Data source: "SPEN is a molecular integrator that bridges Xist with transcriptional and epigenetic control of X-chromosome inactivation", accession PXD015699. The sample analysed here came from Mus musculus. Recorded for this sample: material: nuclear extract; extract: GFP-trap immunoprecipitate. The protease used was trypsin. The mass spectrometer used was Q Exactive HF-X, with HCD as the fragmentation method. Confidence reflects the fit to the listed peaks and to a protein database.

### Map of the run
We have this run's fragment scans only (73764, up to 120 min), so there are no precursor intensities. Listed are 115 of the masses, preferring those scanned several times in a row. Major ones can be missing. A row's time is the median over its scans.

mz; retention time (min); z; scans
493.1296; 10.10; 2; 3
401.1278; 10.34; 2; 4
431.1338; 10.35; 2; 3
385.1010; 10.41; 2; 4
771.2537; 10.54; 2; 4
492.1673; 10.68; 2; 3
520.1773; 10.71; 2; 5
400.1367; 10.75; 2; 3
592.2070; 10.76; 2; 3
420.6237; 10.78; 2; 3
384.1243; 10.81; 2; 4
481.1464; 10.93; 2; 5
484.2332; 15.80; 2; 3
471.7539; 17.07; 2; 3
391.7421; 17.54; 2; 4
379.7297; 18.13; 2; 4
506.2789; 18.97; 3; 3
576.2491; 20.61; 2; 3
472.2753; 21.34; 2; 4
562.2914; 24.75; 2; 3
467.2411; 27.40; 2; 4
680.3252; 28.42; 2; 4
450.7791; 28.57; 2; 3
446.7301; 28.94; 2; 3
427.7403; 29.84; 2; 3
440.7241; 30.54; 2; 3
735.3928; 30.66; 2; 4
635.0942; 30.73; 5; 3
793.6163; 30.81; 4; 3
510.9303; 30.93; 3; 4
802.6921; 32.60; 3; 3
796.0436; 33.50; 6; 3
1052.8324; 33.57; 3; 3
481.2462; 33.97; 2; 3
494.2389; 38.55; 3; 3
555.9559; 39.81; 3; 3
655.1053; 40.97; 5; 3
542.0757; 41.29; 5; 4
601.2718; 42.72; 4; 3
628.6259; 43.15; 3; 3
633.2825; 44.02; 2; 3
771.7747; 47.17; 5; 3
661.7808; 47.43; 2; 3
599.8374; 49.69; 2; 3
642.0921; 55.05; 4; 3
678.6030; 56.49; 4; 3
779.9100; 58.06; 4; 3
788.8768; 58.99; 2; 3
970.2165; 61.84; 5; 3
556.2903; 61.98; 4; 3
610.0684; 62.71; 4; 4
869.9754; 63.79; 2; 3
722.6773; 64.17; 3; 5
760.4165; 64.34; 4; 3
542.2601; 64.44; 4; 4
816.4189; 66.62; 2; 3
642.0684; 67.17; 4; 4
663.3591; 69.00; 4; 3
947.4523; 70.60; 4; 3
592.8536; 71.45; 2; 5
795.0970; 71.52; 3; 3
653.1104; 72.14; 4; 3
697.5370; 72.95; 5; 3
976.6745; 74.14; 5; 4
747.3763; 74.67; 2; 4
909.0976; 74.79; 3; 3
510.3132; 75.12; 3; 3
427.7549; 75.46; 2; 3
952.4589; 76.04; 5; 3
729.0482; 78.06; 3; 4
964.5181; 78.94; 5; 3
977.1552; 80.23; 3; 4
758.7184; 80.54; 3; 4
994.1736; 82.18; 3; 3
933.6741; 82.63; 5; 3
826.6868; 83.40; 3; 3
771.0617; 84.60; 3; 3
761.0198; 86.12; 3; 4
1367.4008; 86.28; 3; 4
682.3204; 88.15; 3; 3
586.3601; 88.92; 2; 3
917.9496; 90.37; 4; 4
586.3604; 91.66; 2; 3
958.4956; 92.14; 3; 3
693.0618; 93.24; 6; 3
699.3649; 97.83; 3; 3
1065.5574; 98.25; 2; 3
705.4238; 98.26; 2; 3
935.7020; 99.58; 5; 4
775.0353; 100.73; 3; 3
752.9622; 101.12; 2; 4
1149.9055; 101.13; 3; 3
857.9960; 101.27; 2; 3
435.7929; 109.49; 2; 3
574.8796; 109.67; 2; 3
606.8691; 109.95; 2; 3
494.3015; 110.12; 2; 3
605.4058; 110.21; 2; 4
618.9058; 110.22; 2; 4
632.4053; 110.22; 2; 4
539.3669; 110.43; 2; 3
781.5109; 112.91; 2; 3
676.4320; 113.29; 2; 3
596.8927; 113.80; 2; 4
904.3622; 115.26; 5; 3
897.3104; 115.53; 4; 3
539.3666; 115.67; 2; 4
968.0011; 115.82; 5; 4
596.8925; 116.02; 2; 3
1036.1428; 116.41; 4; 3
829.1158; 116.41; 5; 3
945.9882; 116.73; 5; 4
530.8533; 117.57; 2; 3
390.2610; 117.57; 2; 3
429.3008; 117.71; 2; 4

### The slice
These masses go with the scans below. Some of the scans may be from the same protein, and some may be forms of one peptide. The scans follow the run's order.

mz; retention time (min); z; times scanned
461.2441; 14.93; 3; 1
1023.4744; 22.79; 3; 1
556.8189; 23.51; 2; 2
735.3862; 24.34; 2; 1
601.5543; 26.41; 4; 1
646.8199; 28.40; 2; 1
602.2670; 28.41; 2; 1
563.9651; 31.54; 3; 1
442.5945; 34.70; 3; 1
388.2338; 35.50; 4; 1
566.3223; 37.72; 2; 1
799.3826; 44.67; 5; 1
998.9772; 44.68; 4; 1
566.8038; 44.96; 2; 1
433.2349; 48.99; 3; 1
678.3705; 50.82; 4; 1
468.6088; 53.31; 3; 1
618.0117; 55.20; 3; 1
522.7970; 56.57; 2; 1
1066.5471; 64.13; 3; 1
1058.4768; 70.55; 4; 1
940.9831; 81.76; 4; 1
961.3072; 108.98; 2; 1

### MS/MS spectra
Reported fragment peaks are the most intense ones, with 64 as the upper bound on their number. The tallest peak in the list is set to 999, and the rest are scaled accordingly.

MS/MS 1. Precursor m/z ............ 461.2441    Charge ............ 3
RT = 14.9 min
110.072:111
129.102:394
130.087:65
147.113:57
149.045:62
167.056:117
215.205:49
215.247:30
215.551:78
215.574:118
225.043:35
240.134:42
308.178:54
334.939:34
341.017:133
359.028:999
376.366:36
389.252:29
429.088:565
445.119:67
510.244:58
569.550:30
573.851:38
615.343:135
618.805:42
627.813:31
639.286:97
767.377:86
Interpreted peaks:
110.07  imm(H)
129.10  y1-H2O
130.09  y1-NH3
147.11  y1
308.18  y6^2
389.25  y4
510.24  b4
615.34  y6
639.29  b5
767.38  b6
Candidate peptides:
1) RHSEEKPEGGKK: fairly high

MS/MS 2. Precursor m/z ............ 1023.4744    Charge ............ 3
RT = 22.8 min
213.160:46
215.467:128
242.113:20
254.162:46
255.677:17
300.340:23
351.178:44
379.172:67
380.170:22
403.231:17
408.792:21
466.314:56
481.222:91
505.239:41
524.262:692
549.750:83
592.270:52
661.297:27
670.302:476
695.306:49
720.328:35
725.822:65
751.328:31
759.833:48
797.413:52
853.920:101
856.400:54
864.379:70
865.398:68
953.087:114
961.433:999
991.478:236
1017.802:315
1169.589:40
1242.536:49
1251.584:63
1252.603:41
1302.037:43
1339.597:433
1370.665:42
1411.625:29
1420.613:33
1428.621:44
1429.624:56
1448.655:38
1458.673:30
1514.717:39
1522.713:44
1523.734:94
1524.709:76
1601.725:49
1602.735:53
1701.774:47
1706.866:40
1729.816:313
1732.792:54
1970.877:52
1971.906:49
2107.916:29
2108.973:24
Interpreted peaks:
213.16  b2
242.11  PGS internal
254.16  PR internal
379.17  PGSH internal
466.31  b4
481.22  y10^2
505.24  y5
549.75  y11^2
592.27  y6
661.30  y14-H2O^2
670.30  y14^2
720.33  y7
725.82  y15-NH3^2
856.40  b19-H2O^2
864.38  y9
865.40  b19^2
961.43  y10
1017.80  parent-NH3^3
1169.59  b13
1242.54  y13
1302.04  y29^2
1339.60  y14
1370.67  b15
1428.62  y31^2
1514.72  b17
1601.73  b18
1602.74  b18 M+1
1729.82  b19
1970.88  b22
Candidate peptides:
1) LVPRPGSGSSSGSSNSGSQPGSHPGSQSGSGER: fairly high

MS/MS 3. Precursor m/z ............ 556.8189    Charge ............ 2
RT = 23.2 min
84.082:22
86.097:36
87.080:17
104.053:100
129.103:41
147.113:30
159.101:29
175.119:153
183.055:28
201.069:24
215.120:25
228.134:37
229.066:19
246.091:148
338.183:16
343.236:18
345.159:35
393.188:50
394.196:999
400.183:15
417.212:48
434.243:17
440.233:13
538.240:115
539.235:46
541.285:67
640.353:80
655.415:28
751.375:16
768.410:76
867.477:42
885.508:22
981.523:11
Interpreted peaks:
84.08  imm(K-NH3)
129.10  y1-H2O
147.11  y1
228.13  b2
343.24  y3
434.24  y8-H2O^2
867.48  y8-H2O
885.51  y8
Candidate peptides:
1) VQEKADVPVK: fairly high
Likely also present: MNVQVTQHR/2 at m/z 556.79, with y1 175.12, b2 246.09, b3 345.16, y3 440.23, y4 541.29, y5 640.35, y6 768.41, y8 981.52

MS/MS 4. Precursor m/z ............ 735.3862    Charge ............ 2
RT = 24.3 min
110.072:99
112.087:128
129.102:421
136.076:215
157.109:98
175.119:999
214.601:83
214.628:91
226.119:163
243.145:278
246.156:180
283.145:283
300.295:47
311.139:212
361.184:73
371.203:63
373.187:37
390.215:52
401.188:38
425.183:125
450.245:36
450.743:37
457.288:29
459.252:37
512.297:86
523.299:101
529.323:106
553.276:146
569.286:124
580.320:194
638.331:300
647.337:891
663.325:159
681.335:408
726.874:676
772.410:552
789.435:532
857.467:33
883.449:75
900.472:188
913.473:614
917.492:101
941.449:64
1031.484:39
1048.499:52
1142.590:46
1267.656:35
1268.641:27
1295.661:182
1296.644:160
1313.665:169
Interpreted peaks:
112.09  imm(R-NH3)
136.08  imm(Y)
157.11  y1-H2O
175.12  y1
226.12  QP internal
243.15  NK internal
283.15  a2
311.14  b2
371.20  NKQ internal
390.22  FNK internal
425.18  b3
450.25  y7-H2O^2
450.74  y7-NH3^2
459.25  y7^2
512.30  y4-NH3
523.30  y8^2
529.32  y4
553.28  b4
580.32  y9^2
663.33  b5-H2O
681.34  b5
726.87  parent-NH3^2
772.41  y6-NH3
789.44  y6
900.47  y7-NH3
917.49  y7
941.45  b7
1267.66  a10
1295.66  b10
Candidate peptides:
1) YFNKQPYPTRR: high

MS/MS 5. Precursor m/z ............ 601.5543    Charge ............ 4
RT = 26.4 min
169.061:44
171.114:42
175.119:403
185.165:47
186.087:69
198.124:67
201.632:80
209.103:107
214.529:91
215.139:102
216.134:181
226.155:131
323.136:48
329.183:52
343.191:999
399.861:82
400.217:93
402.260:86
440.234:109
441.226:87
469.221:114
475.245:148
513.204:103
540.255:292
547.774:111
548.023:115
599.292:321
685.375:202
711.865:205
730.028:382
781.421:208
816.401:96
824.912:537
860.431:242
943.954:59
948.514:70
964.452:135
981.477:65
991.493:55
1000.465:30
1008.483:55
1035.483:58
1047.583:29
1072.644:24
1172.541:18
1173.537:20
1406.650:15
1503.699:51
Interpreted peaks:
175.12  y1
198.12  b2-H2O
201.63  y3^2
209.10  HA internal
216.13  b2
226.16  KP internal
343.19  y6^2
399.86  y10^3
400.22  b4
402.26  y3
469.22  PSFH internal
540.26  PSFHA internal
547.77  y19^4
548.02  y19^4 M+1
599.29  y10^2
685.38  y6
711.87  y12^2
730.03  y19^3
816.40  y14-NH3^2
824.91  y14^2
860.43  y15^2
943.95  b17^2
964.45  b9-NH3
981.48  b9
Candidate peptides:
1) SKPSFHAPEPKPHYDPADRAR: high

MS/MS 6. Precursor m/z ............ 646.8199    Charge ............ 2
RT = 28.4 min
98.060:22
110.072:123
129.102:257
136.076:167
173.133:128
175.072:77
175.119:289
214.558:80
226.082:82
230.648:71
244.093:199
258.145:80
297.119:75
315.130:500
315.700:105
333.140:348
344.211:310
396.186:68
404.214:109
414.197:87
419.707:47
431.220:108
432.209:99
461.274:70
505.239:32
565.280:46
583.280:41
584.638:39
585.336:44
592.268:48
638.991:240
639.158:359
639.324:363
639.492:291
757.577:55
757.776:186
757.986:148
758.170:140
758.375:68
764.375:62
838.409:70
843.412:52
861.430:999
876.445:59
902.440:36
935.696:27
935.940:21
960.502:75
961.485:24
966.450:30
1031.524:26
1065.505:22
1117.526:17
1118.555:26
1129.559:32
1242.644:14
Interpreted peaks:
129.10  y1-H2O
175.07  b2
244.09  b3-H2O
258.15  SAV internal
315.13  b4-H2O
333.14  b4
404.21  a5
414.20  b5-H2O
431.22  y8^2
432.21  b5
461.27  y4
764.38  y7
843.41  y8-H2O
861.43  y8
960.50  y9
1031.52  y10
1118.56  y11
Candidate peptides:
1) SSSAVPSSESLNK: high

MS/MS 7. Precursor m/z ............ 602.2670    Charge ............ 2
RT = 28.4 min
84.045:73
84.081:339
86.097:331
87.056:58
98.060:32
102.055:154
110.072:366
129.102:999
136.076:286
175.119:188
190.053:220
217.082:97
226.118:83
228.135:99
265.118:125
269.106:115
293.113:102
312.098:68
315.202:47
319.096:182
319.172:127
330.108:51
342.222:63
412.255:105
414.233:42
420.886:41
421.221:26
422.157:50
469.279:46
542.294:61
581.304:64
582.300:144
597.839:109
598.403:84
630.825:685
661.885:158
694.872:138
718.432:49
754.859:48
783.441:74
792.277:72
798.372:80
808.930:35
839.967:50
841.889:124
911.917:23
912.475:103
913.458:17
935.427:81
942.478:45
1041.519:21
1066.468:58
Interpreted peaks:
84.08  imm(K-NH3)
110.07  imm(H)
129.10  y1-H2O
136.08  imm(Y)
269.11  b2
315.20  y3
412.26  y4
469.28  y5
792.28  b7
935.43  y9
1066.47  y10
Candidate peptides:
1) HMDGMYGPPAK: high

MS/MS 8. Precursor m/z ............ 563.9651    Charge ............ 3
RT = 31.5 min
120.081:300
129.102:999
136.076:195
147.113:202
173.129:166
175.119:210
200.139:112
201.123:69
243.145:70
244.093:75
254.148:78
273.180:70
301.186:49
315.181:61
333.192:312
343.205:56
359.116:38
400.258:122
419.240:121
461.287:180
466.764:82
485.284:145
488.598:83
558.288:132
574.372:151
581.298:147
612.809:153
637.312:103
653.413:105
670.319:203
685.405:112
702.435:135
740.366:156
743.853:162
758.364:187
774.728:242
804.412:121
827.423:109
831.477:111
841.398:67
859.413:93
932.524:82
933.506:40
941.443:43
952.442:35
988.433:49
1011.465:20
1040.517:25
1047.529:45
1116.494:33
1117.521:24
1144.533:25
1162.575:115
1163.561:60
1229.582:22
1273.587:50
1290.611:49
Interpreted peaks:
129.10  y1-H2O
147.11  y1
200.14  b2
301.19  b3
315.18  y2-H2O
333.19  y2
343.21  y5-NH3^2
400.26  b4
461.29  y3
466.76  y7^2
558.29  parent-NH3^3
574.37  y4
637.31  y10-NH3^2
685.41  y5-NH3
702.44  y5
740.37  b7-H2O
758.36  b7
831.48  y6
841.40  b8-H2O
859.41  b8
932.52  y7
1047.53  y8
1162.58  y9
1229.58  b11
1273.59  y10-NH3
1290.61  y10
Candidate peptides:
1) KATVQDDTEQLKWK: high

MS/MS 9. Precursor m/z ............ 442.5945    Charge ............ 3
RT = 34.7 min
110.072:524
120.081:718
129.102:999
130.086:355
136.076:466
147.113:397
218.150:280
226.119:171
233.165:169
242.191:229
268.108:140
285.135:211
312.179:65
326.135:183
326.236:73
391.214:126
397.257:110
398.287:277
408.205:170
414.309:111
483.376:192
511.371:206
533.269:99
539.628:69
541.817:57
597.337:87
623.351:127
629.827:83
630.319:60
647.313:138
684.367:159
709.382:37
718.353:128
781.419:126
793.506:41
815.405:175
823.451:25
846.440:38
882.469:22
Interpreted peaks:
129.10  y1-H2O
130.09  y1-NH3
147.11  y1
218.15  y2
397.26  b7^2
398.29  b3
408.21  y7^2
483.38  a4
511.37  b4
533.27  y4
647.31  y5
718.35  y6
793.51  b7
815.41  y7
Candidate peptides:
1) RLKLPANWEAK: high

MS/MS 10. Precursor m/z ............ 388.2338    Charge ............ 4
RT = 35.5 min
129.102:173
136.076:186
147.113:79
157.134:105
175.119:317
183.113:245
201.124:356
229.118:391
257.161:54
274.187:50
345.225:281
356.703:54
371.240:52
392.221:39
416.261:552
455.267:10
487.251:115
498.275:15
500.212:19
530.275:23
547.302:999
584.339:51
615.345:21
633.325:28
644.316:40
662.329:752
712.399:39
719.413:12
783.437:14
Interpreted peaks:
129.10  y1-H2O
147.11  y1
183.11  b2-NH3
356.70  y6^2
392.22  y7^2
487.25  y4
615.35  y5
712.40  y6
783.44  y7
Candidate peptides:
1) AKPLMLIAPKPQDK: fairly high
Likely also present: LDMAAVR/2 at m/z 388.21, with y1 175.12, b2 229.12, y2 274.19, y3 345.23, y4 416.26, y5 547.30, y6 662.33

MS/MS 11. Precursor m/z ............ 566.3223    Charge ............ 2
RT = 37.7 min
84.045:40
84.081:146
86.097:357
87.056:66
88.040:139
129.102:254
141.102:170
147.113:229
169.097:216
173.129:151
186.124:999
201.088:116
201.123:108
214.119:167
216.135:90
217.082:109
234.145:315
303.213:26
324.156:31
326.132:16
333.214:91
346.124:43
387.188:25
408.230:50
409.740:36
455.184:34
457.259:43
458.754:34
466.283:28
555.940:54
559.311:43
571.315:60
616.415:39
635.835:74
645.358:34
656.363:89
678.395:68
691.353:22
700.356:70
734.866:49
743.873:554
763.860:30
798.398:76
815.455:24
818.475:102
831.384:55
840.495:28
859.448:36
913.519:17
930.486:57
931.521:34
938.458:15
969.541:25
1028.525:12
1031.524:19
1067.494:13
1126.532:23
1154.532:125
Interpreted peaks:
84.05  imm(E-H2O)
84.08  imm(K-NH3)
86.10  imm(L/I)
88.04  imm(D)
129.10  y1-H2O
147.11  y1
201.09  b2
303.21  y2
409.74  y7^2
466.28  y8^2
616.42  y5
818.48  y7
Candidate peptides:
1) EAISDSLLRK: fairly high
Likely also present: VTADVINAAEK/2 at m/z 565.81, with b2 201.12, b4 387.19, y6 645.36, y8 859.45, y9 930.49

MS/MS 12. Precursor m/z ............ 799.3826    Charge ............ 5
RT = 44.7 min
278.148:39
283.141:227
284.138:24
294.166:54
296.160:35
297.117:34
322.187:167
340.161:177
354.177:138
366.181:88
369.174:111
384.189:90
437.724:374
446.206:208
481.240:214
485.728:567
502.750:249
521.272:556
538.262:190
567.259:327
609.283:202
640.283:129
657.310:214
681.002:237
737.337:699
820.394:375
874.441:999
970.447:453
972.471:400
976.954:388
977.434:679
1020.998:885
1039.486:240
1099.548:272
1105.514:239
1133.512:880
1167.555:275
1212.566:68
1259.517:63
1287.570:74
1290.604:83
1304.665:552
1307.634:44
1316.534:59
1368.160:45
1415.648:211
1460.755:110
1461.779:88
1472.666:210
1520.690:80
Interpreted peaks:
278.15  PPT-H2O internal
283.14  PGQ internal
294.17  b2
296.16  PPT internal
340.16  QPN internal
354.18  PQQ internal
384.19  PTGQ internal
437.72  y7^2
446.21  QYPG internal
481.24  PPTGQ internal
485.73  b8^2
521.27  y4
567.26  b9^2
640.28  b5-NH3
657.31  b5
681.00  y18^3
874.44  y7
970.45  b8
972.47  y17^2
976.95  b18^2
1021.00  y18^2
1105.51  a9
1133.51  b9
1212.57  b23^2
1304.67  y11
1415.65  b12
1472.67  b13
Candidate peptides:
1) RHEAYGQQYPGQGPPTGQPPYGGHQPGLYPQQPNYK: fairly high

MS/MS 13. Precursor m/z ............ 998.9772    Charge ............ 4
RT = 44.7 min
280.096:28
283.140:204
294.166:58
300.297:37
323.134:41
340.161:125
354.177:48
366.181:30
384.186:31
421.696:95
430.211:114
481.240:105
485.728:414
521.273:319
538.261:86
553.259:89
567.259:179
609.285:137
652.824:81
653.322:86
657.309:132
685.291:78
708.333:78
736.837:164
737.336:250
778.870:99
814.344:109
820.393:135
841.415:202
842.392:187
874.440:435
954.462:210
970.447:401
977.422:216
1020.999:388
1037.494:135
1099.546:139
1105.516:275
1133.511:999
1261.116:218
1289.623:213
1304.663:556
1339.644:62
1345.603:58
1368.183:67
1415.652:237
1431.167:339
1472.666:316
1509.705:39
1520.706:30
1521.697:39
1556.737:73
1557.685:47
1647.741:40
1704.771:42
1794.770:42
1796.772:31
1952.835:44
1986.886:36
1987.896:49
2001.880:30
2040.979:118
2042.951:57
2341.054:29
The same neutral mass as scan 12, in a different charge state and at about the same time. Shared peaks include scan 12's b9, b9^2, b12, b13, y4, y7, y11 and y18^2.
Interpreted peaks:
283.14  PGQ internal
294.17  b2
340.16  QPN internal
354.18  PQQ internal
384.19  PTGQ internal
421.70  b7^2
481.24  PPTGQ internal
485.73  b8^2
521.27  y4
567.26  b9^2
657.31  b5
736.84  b13^2
737.34  b13^2 M+1
842.39  b7
874.44  y7
970.45  b8
1021.00  y18^2
1037.49  y8
1105.52  a9
1133.51  b9
1261.12  y23^2
1289.62  y24^2
1304.66  y11
1415.65  b12
1472.67  b13
2040.98  y18
Candidate peptides:
1) RHEAYGQQYPGQGPPTGQPPYGGHQPGLYPQQPNYK: fairly high

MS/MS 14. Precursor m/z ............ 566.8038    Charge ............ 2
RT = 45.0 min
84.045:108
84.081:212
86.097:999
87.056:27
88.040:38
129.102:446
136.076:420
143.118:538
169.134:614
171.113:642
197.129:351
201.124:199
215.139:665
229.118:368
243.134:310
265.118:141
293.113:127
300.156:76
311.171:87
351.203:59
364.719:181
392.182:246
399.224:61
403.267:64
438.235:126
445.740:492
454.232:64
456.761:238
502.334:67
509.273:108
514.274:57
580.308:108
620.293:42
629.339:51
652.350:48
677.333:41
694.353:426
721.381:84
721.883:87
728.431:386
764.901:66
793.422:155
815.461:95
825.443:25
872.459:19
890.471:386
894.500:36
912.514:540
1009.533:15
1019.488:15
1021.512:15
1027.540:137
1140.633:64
Interpreted peaks:
84.05  imm(E-H2O)
84.08  imm(K-NH3)
86.10  imm(L/I)
87.06  imm(N)
129.10  y1-H2O
215.14  a2
243.13  b2
311.17  PVN internal
351.20  y3
438.24  y4
445.74  y9^2
509.27  y5
580.31  y6
694.35  y7
793.42  y8
872.46  y9-H2O
890.47  y9
Candidate peptides:
1) LEPVNAASFGK: high

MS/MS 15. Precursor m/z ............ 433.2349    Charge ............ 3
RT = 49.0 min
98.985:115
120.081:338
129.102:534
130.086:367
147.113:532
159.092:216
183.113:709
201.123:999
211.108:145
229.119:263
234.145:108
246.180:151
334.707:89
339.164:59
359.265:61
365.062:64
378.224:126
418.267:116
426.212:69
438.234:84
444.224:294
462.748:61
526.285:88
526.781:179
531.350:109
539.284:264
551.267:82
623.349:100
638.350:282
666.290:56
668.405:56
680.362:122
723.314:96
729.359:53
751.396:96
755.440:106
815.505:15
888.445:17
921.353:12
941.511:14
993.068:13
Interpreted peaks:
129.10  y1-H2O
130.09  y1-NH3
147.11  y1
159.09  imm(W)
201.12  a2
211.11  b2-H2O
229.12  b2
334.71  y6^2
339.16  b3-H2O
378.22  y7^2
418.27  y4
462.75  y8-NH3^2
526.29  y9-H2O^2
526.78  y9-NH3^2
531.35  y5
668.41  y6
755.44  y7
941.51  y8
Candidate peptides:
1) EVQWSHLASLK: high

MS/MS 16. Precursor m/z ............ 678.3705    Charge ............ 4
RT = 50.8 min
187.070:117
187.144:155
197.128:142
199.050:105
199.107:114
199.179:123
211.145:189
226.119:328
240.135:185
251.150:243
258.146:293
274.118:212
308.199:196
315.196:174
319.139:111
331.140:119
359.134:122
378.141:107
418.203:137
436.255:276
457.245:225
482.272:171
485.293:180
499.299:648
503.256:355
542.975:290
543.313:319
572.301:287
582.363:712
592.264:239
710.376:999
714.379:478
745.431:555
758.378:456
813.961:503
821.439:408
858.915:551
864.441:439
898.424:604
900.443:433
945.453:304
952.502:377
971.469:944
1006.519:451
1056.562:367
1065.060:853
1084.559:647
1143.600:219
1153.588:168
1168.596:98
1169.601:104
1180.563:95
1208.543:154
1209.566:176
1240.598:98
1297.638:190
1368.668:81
Interpreted peaks:
187.07  EG internal
197.13  VP internal
211.15  PL internal
226.12  PQ internal
251.15  IH internal
258.15  y2-NH3
308.20  PPL internal
436.26  QPPL internal
542.98  y14^3
543.31  y14^3 M+1
582.36  y5
710.38  b19^3
714.38  b6
745.43  y13^2
813.96  y14^2
900.44  b8
952.50  b17^2
971.47  b9
1056.56  y19^2
1065.06  b19^2
1084.56  b10
1153.59  b21-NH3^2
Candidate peptides:
1) IDRLTDEGAIHVNDRVVPQPPLQK: fairly high
Likely also present: GNFGGSFAGSFGGAGGHAPGVAR/3 at m/z 678.99, with b3 319.14, y5 499.30, y9 821.44, y12 1006.52, y15 1297.64

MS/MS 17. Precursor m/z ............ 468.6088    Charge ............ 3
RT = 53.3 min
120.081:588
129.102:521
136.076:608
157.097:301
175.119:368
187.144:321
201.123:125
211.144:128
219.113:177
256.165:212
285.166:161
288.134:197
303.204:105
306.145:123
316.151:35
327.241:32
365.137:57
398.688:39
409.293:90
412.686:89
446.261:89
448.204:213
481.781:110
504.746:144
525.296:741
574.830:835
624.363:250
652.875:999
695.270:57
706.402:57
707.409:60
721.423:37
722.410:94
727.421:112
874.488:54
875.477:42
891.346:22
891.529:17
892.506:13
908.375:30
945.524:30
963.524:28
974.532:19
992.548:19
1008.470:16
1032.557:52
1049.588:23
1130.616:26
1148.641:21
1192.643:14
Interpreted peaks:
120.08  imm(F)
129.10  a2
157.10  b2
175.12  y1
219.11  AF internal
256.17  b3
288.13  SAF-H2O internal
306.15  SAF internal
446.26  y7^2
481.78  y8^2
525.30  y9^2
574.83  y10^2
624.36  y11^2
652.88  y12^2
727.42  y6-NH3
874.49  y7-NH3
945.52  y8-NH3
1032.56  y9-NH3
1049.59  y9
Candidate peptides:
1) VGVVSAFAQTLRR: high

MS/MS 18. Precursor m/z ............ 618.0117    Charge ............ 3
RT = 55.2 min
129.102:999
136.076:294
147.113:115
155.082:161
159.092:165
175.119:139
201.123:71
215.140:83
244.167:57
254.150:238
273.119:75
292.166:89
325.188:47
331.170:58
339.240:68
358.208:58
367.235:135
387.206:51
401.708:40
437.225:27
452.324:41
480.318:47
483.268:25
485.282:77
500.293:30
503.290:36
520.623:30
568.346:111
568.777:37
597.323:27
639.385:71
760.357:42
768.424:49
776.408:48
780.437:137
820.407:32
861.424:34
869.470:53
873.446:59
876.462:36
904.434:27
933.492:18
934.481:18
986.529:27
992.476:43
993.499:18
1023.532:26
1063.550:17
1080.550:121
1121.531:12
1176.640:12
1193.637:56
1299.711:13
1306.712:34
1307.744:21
Interpreted peaks:
129.10  y1-H2O
136.08  imm(Y)
147.11  y1
254.15  PGV internal
292.17  b2
367.24  PGVL internal
480.32  PGVLL internal
520.62  y14^3
597.32  y10^2
780.44  y14^2
876.46  y7
1023.53  y8
1080.55  y9
1193.64  y10
1306.71  y11
Candidate peptides:
1) YKPGVLLGFNMKELNK with an M+1 precursor: high

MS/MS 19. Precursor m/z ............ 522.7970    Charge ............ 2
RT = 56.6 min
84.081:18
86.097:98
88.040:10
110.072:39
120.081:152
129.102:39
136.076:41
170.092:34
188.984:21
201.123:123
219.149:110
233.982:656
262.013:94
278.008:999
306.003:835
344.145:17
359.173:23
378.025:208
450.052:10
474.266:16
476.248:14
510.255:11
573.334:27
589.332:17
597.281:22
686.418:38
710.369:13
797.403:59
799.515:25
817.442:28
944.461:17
Interpreted peaks:
86.10  imm(L/I)
359.17  b3
474.27  y4
573.33  y5
686.42  y6
Candidate peptides:
1) NMLLVAEVR: fairly high

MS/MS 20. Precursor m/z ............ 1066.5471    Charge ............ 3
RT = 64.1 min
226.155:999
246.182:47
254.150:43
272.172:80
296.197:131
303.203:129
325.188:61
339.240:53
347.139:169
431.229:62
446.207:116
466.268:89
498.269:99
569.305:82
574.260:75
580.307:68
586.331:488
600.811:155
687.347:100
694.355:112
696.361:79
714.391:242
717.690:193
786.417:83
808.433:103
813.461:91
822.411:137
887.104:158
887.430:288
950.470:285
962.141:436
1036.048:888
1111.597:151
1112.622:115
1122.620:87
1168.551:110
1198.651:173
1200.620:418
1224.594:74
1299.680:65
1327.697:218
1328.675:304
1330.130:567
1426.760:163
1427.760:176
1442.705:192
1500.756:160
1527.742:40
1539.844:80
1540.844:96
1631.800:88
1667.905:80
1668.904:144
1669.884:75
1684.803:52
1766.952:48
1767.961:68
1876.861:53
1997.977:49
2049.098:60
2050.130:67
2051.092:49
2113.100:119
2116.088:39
Interpreted peaks:
246.18  y2
296.20  b3-H2O
303.20  y3
325.19  PNL internal
339.24  IPK internal
466.27  y4
580.31  y5
600.81  y10^2
694.36  y6
822.41  y7
950.47  y8
962.14  y26^3
1200.62  y10
1224.59  y22^2
1299.68  y11
1330.13  y24^2
1442.71  y26^2
1500.76  y13
1631.80  y14
1876.86  y16
Candidate peptides:
1) LSIPKPNLNSTGVNMMSNVHLQQNNYGVK: high

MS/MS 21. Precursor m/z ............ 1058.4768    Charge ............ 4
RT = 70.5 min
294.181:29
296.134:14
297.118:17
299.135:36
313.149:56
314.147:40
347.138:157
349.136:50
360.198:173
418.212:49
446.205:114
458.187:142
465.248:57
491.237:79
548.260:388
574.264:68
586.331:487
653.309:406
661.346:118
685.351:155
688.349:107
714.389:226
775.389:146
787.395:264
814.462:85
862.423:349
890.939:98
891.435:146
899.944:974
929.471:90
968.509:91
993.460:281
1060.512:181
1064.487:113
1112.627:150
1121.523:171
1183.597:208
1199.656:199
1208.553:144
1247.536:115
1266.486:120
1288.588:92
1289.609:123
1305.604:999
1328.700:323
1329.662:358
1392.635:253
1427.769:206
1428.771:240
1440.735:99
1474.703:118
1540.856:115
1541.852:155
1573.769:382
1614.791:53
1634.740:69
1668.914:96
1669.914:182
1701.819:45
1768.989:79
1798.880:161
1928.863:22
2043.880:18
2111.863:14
Interpreted peaks:
299.14  PNS internal
313.15  QSP internal
314.15  QGQ internal
347.14  SGAM internal
360.20  y3
446.21  MSNL internal
458.19  PGSSE internal
491.24  y4
548.26  y5
653.31  y13^2
661.35  y6
685.35  b7
775.39  y7
787.40  b15^2
862.42  y8
929.47  b9
993.46  y9
1060.51  b10
1064.49  y10
1121.52  y11
1208.55  y12
1288.59  y13-NH3
1289.61  b12
1305.60  y13
1392.64  y14
1474.70  b14
1573.77  b15
1634.74  y16
1928.86  y18
2043.88  y19
Candidate peptides:
1) KVPGSSEPFMTQGQVPNSGMQDMYNQSPSGAMSNLGMGQR: high
Likely also present: FGIPSSSSGLSQTLTSTGNFK/2 at m/z 1058.53, with y2 294.18, y4 465.25, y9 968.51, y11 1183.60, y14 1440.74, y16 1614.79, y18 1798.88

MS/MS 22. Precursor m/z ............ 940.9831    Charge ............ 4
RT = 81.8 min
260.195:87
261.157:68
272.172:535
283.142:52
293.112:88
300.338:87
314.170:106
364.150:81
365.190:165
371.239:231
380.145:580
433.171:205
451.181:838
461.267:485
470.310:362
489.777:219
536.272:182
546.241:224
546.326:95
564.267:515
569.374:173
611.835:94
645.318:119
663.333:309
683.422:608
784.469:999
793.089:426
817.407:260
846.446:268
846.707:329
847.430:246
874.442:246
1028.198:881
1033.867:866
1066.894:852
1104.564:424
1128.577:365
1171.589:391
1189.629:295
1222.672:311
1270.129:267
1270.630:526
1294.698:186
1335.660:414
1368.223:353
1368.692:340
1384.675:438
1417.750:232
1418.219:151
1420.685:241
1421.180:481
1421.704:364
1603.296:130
Interpreted peaks:
272.17  y2
293.11  YE internal
314.17  EAL internal
364.15  YEA internal
371.24  y3
380.15  b3
433.17  b4-H2O
451.18  b4
461.27  y8^2
470.31  y4
489.78  y9^2
536.27  a5
546.33  y10^2
564.27  b5
569.37  y5
611.84  y11^2
645.32  b6-H2O
663.33  b6
683.42  y6
784.47  y7
793.09  y21^3
874.44  y23^3
1222.67  y11
1270.13  b22^2
1270.63  b22^2 M+1
1335.66  b23^2
1384.68  b12
1420.69  b25^2
1421.18  b25^2 M+1
Candidate peptides:
1) SYEALVQHVIEDHERIGYQVTAMIGHTNVVVPR: high

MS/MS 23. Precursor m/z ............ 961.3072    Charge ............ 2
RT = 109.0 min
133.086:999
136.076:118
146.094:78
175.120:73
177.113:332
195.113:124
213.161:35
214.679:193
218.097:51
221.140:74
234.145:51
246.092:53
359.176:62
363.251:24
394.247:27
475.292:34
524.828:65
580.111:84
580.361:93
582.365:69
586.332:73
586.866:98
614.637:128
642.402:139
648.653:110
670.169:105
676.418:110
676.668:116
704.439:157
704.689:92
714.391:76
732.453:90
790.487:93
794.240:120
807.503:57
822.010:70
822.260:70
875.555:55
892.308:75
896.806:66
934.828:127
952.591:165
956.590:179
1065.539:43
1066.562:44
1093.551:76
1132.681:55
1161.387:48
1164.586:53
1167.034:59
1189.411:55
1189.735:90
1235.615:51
Interpreted peaks: no ion series assigned
Candidate peptides: unassigned

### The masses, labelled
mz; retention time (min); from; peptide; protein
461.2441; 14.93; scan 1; RHSEEKPEGGKK; Pphln1-ps1
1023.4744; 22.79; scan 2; LVPRPGSGSSSGSSNSGSQPGSHPGSQSGSGER; Map4k4
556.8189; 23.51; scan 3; VQEKADVPVK; Adnp
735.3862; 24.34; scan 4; YFNKQPYPTRR; Adnp
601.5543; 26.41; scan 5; SKPSFHAPEPKPHYDPADRAR; Map4k4
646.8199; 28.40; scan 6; SSSAVPSSESLNK; Pphln1-ps1
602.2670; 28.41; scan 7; HMDGMYGPPAK; Arid1b
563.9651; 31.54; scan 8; KATVQDDTEQLKWK; Adnp
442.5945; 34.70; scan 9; RLKLPANWEAK; Syf2
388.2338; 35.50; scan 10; AKPLMLIAPKPQDK; Adnp
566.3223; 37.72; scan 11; EAISDSLLRK; Dhx33
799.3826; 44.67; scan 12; RHEAYGQQYPGQGPPTGQPPYGGHQPGLYPQQPNYK; Arid1b
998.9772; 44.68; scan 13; RHEAYGQQYPGQGPPTGQPPYGGHQPGLYPQQPNYK; Arid1b
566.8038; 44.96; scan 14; LEPVNAASFGK; Rfx2 (or a close relative)
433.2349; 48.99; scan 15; EVQWSHLASLK; Map4k4
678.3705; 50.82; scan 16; IDRLTDEGAIHVNDRVVPQPPLQK; Sec24b
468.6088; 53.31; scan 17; VGVVSAFAQTLRR; Rfx2
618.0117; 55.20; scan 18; YKPGVLLGFNMKELNK with an M+1 precursor; Adnp
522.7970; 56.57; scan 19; NMLLVAEVR; Dhx33
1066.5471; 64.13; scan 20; LSIPKPNLNSTGVNMMSNVHLQQNNYGVK; Adnp
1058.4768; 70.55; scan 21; KVPGSSEPFMTQGQVPNSGMQDMYNQSPSGAMSNLGMGQR; Arid1b
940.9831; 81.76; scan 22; SYEALVQHVIEDHERIGYQVTAMIGHTNVVVPR; Adnp
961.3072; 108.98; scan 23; unassigned; -

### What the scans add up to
- Scans 1 and 6: 2 peptides of Periphilin-1 C-terminal domain-containing protein (Pphln1-ps1, Q9CZ70). These scans cover residues 135-146 and 162-174 of its 312 residues.
- Scans 2, 5 and 15: 3 peptides of Mitogen-activated protein kinase kinase kinase kinase 4 (Map4k4, P97820). These scans cover residues 514-545 and 662-694 of its 1233 residues.
- Scans 3, 4, 8, 10, 18, 20 and 22: 7 peptides of Activity-dependent neuroprotector homeobox protein (Adnp, Q9Z103). These scans cover residues 232-278, 307-335, 596-605, 773-783, 817-832 and 1022-1035 of its 1108 residues.
- Scans 7, 12, 13 and 21: 3 peptides of AT-rich interactive domain-containing protein 1B (Arid1b, E9Q4N7). These scans cover residues 1344-1383, 1395-1430 and 1432-1442 of its 2306 residues.
- Scans 11 and 19: 2 peptides of ATP-dependent RNA helicase DHX33 (Dhx33, Q80VY9). These scans cover residues 169-178 and 579-587 of its 698 residues.
- Scans 14 and 17: 2 peptides of DNA-binding protein RFX2 (Rfx2, P48379). These scans cover residues 228-238 and 496-508 of its 717 residues. 1 of the peptides could also come from a close relative.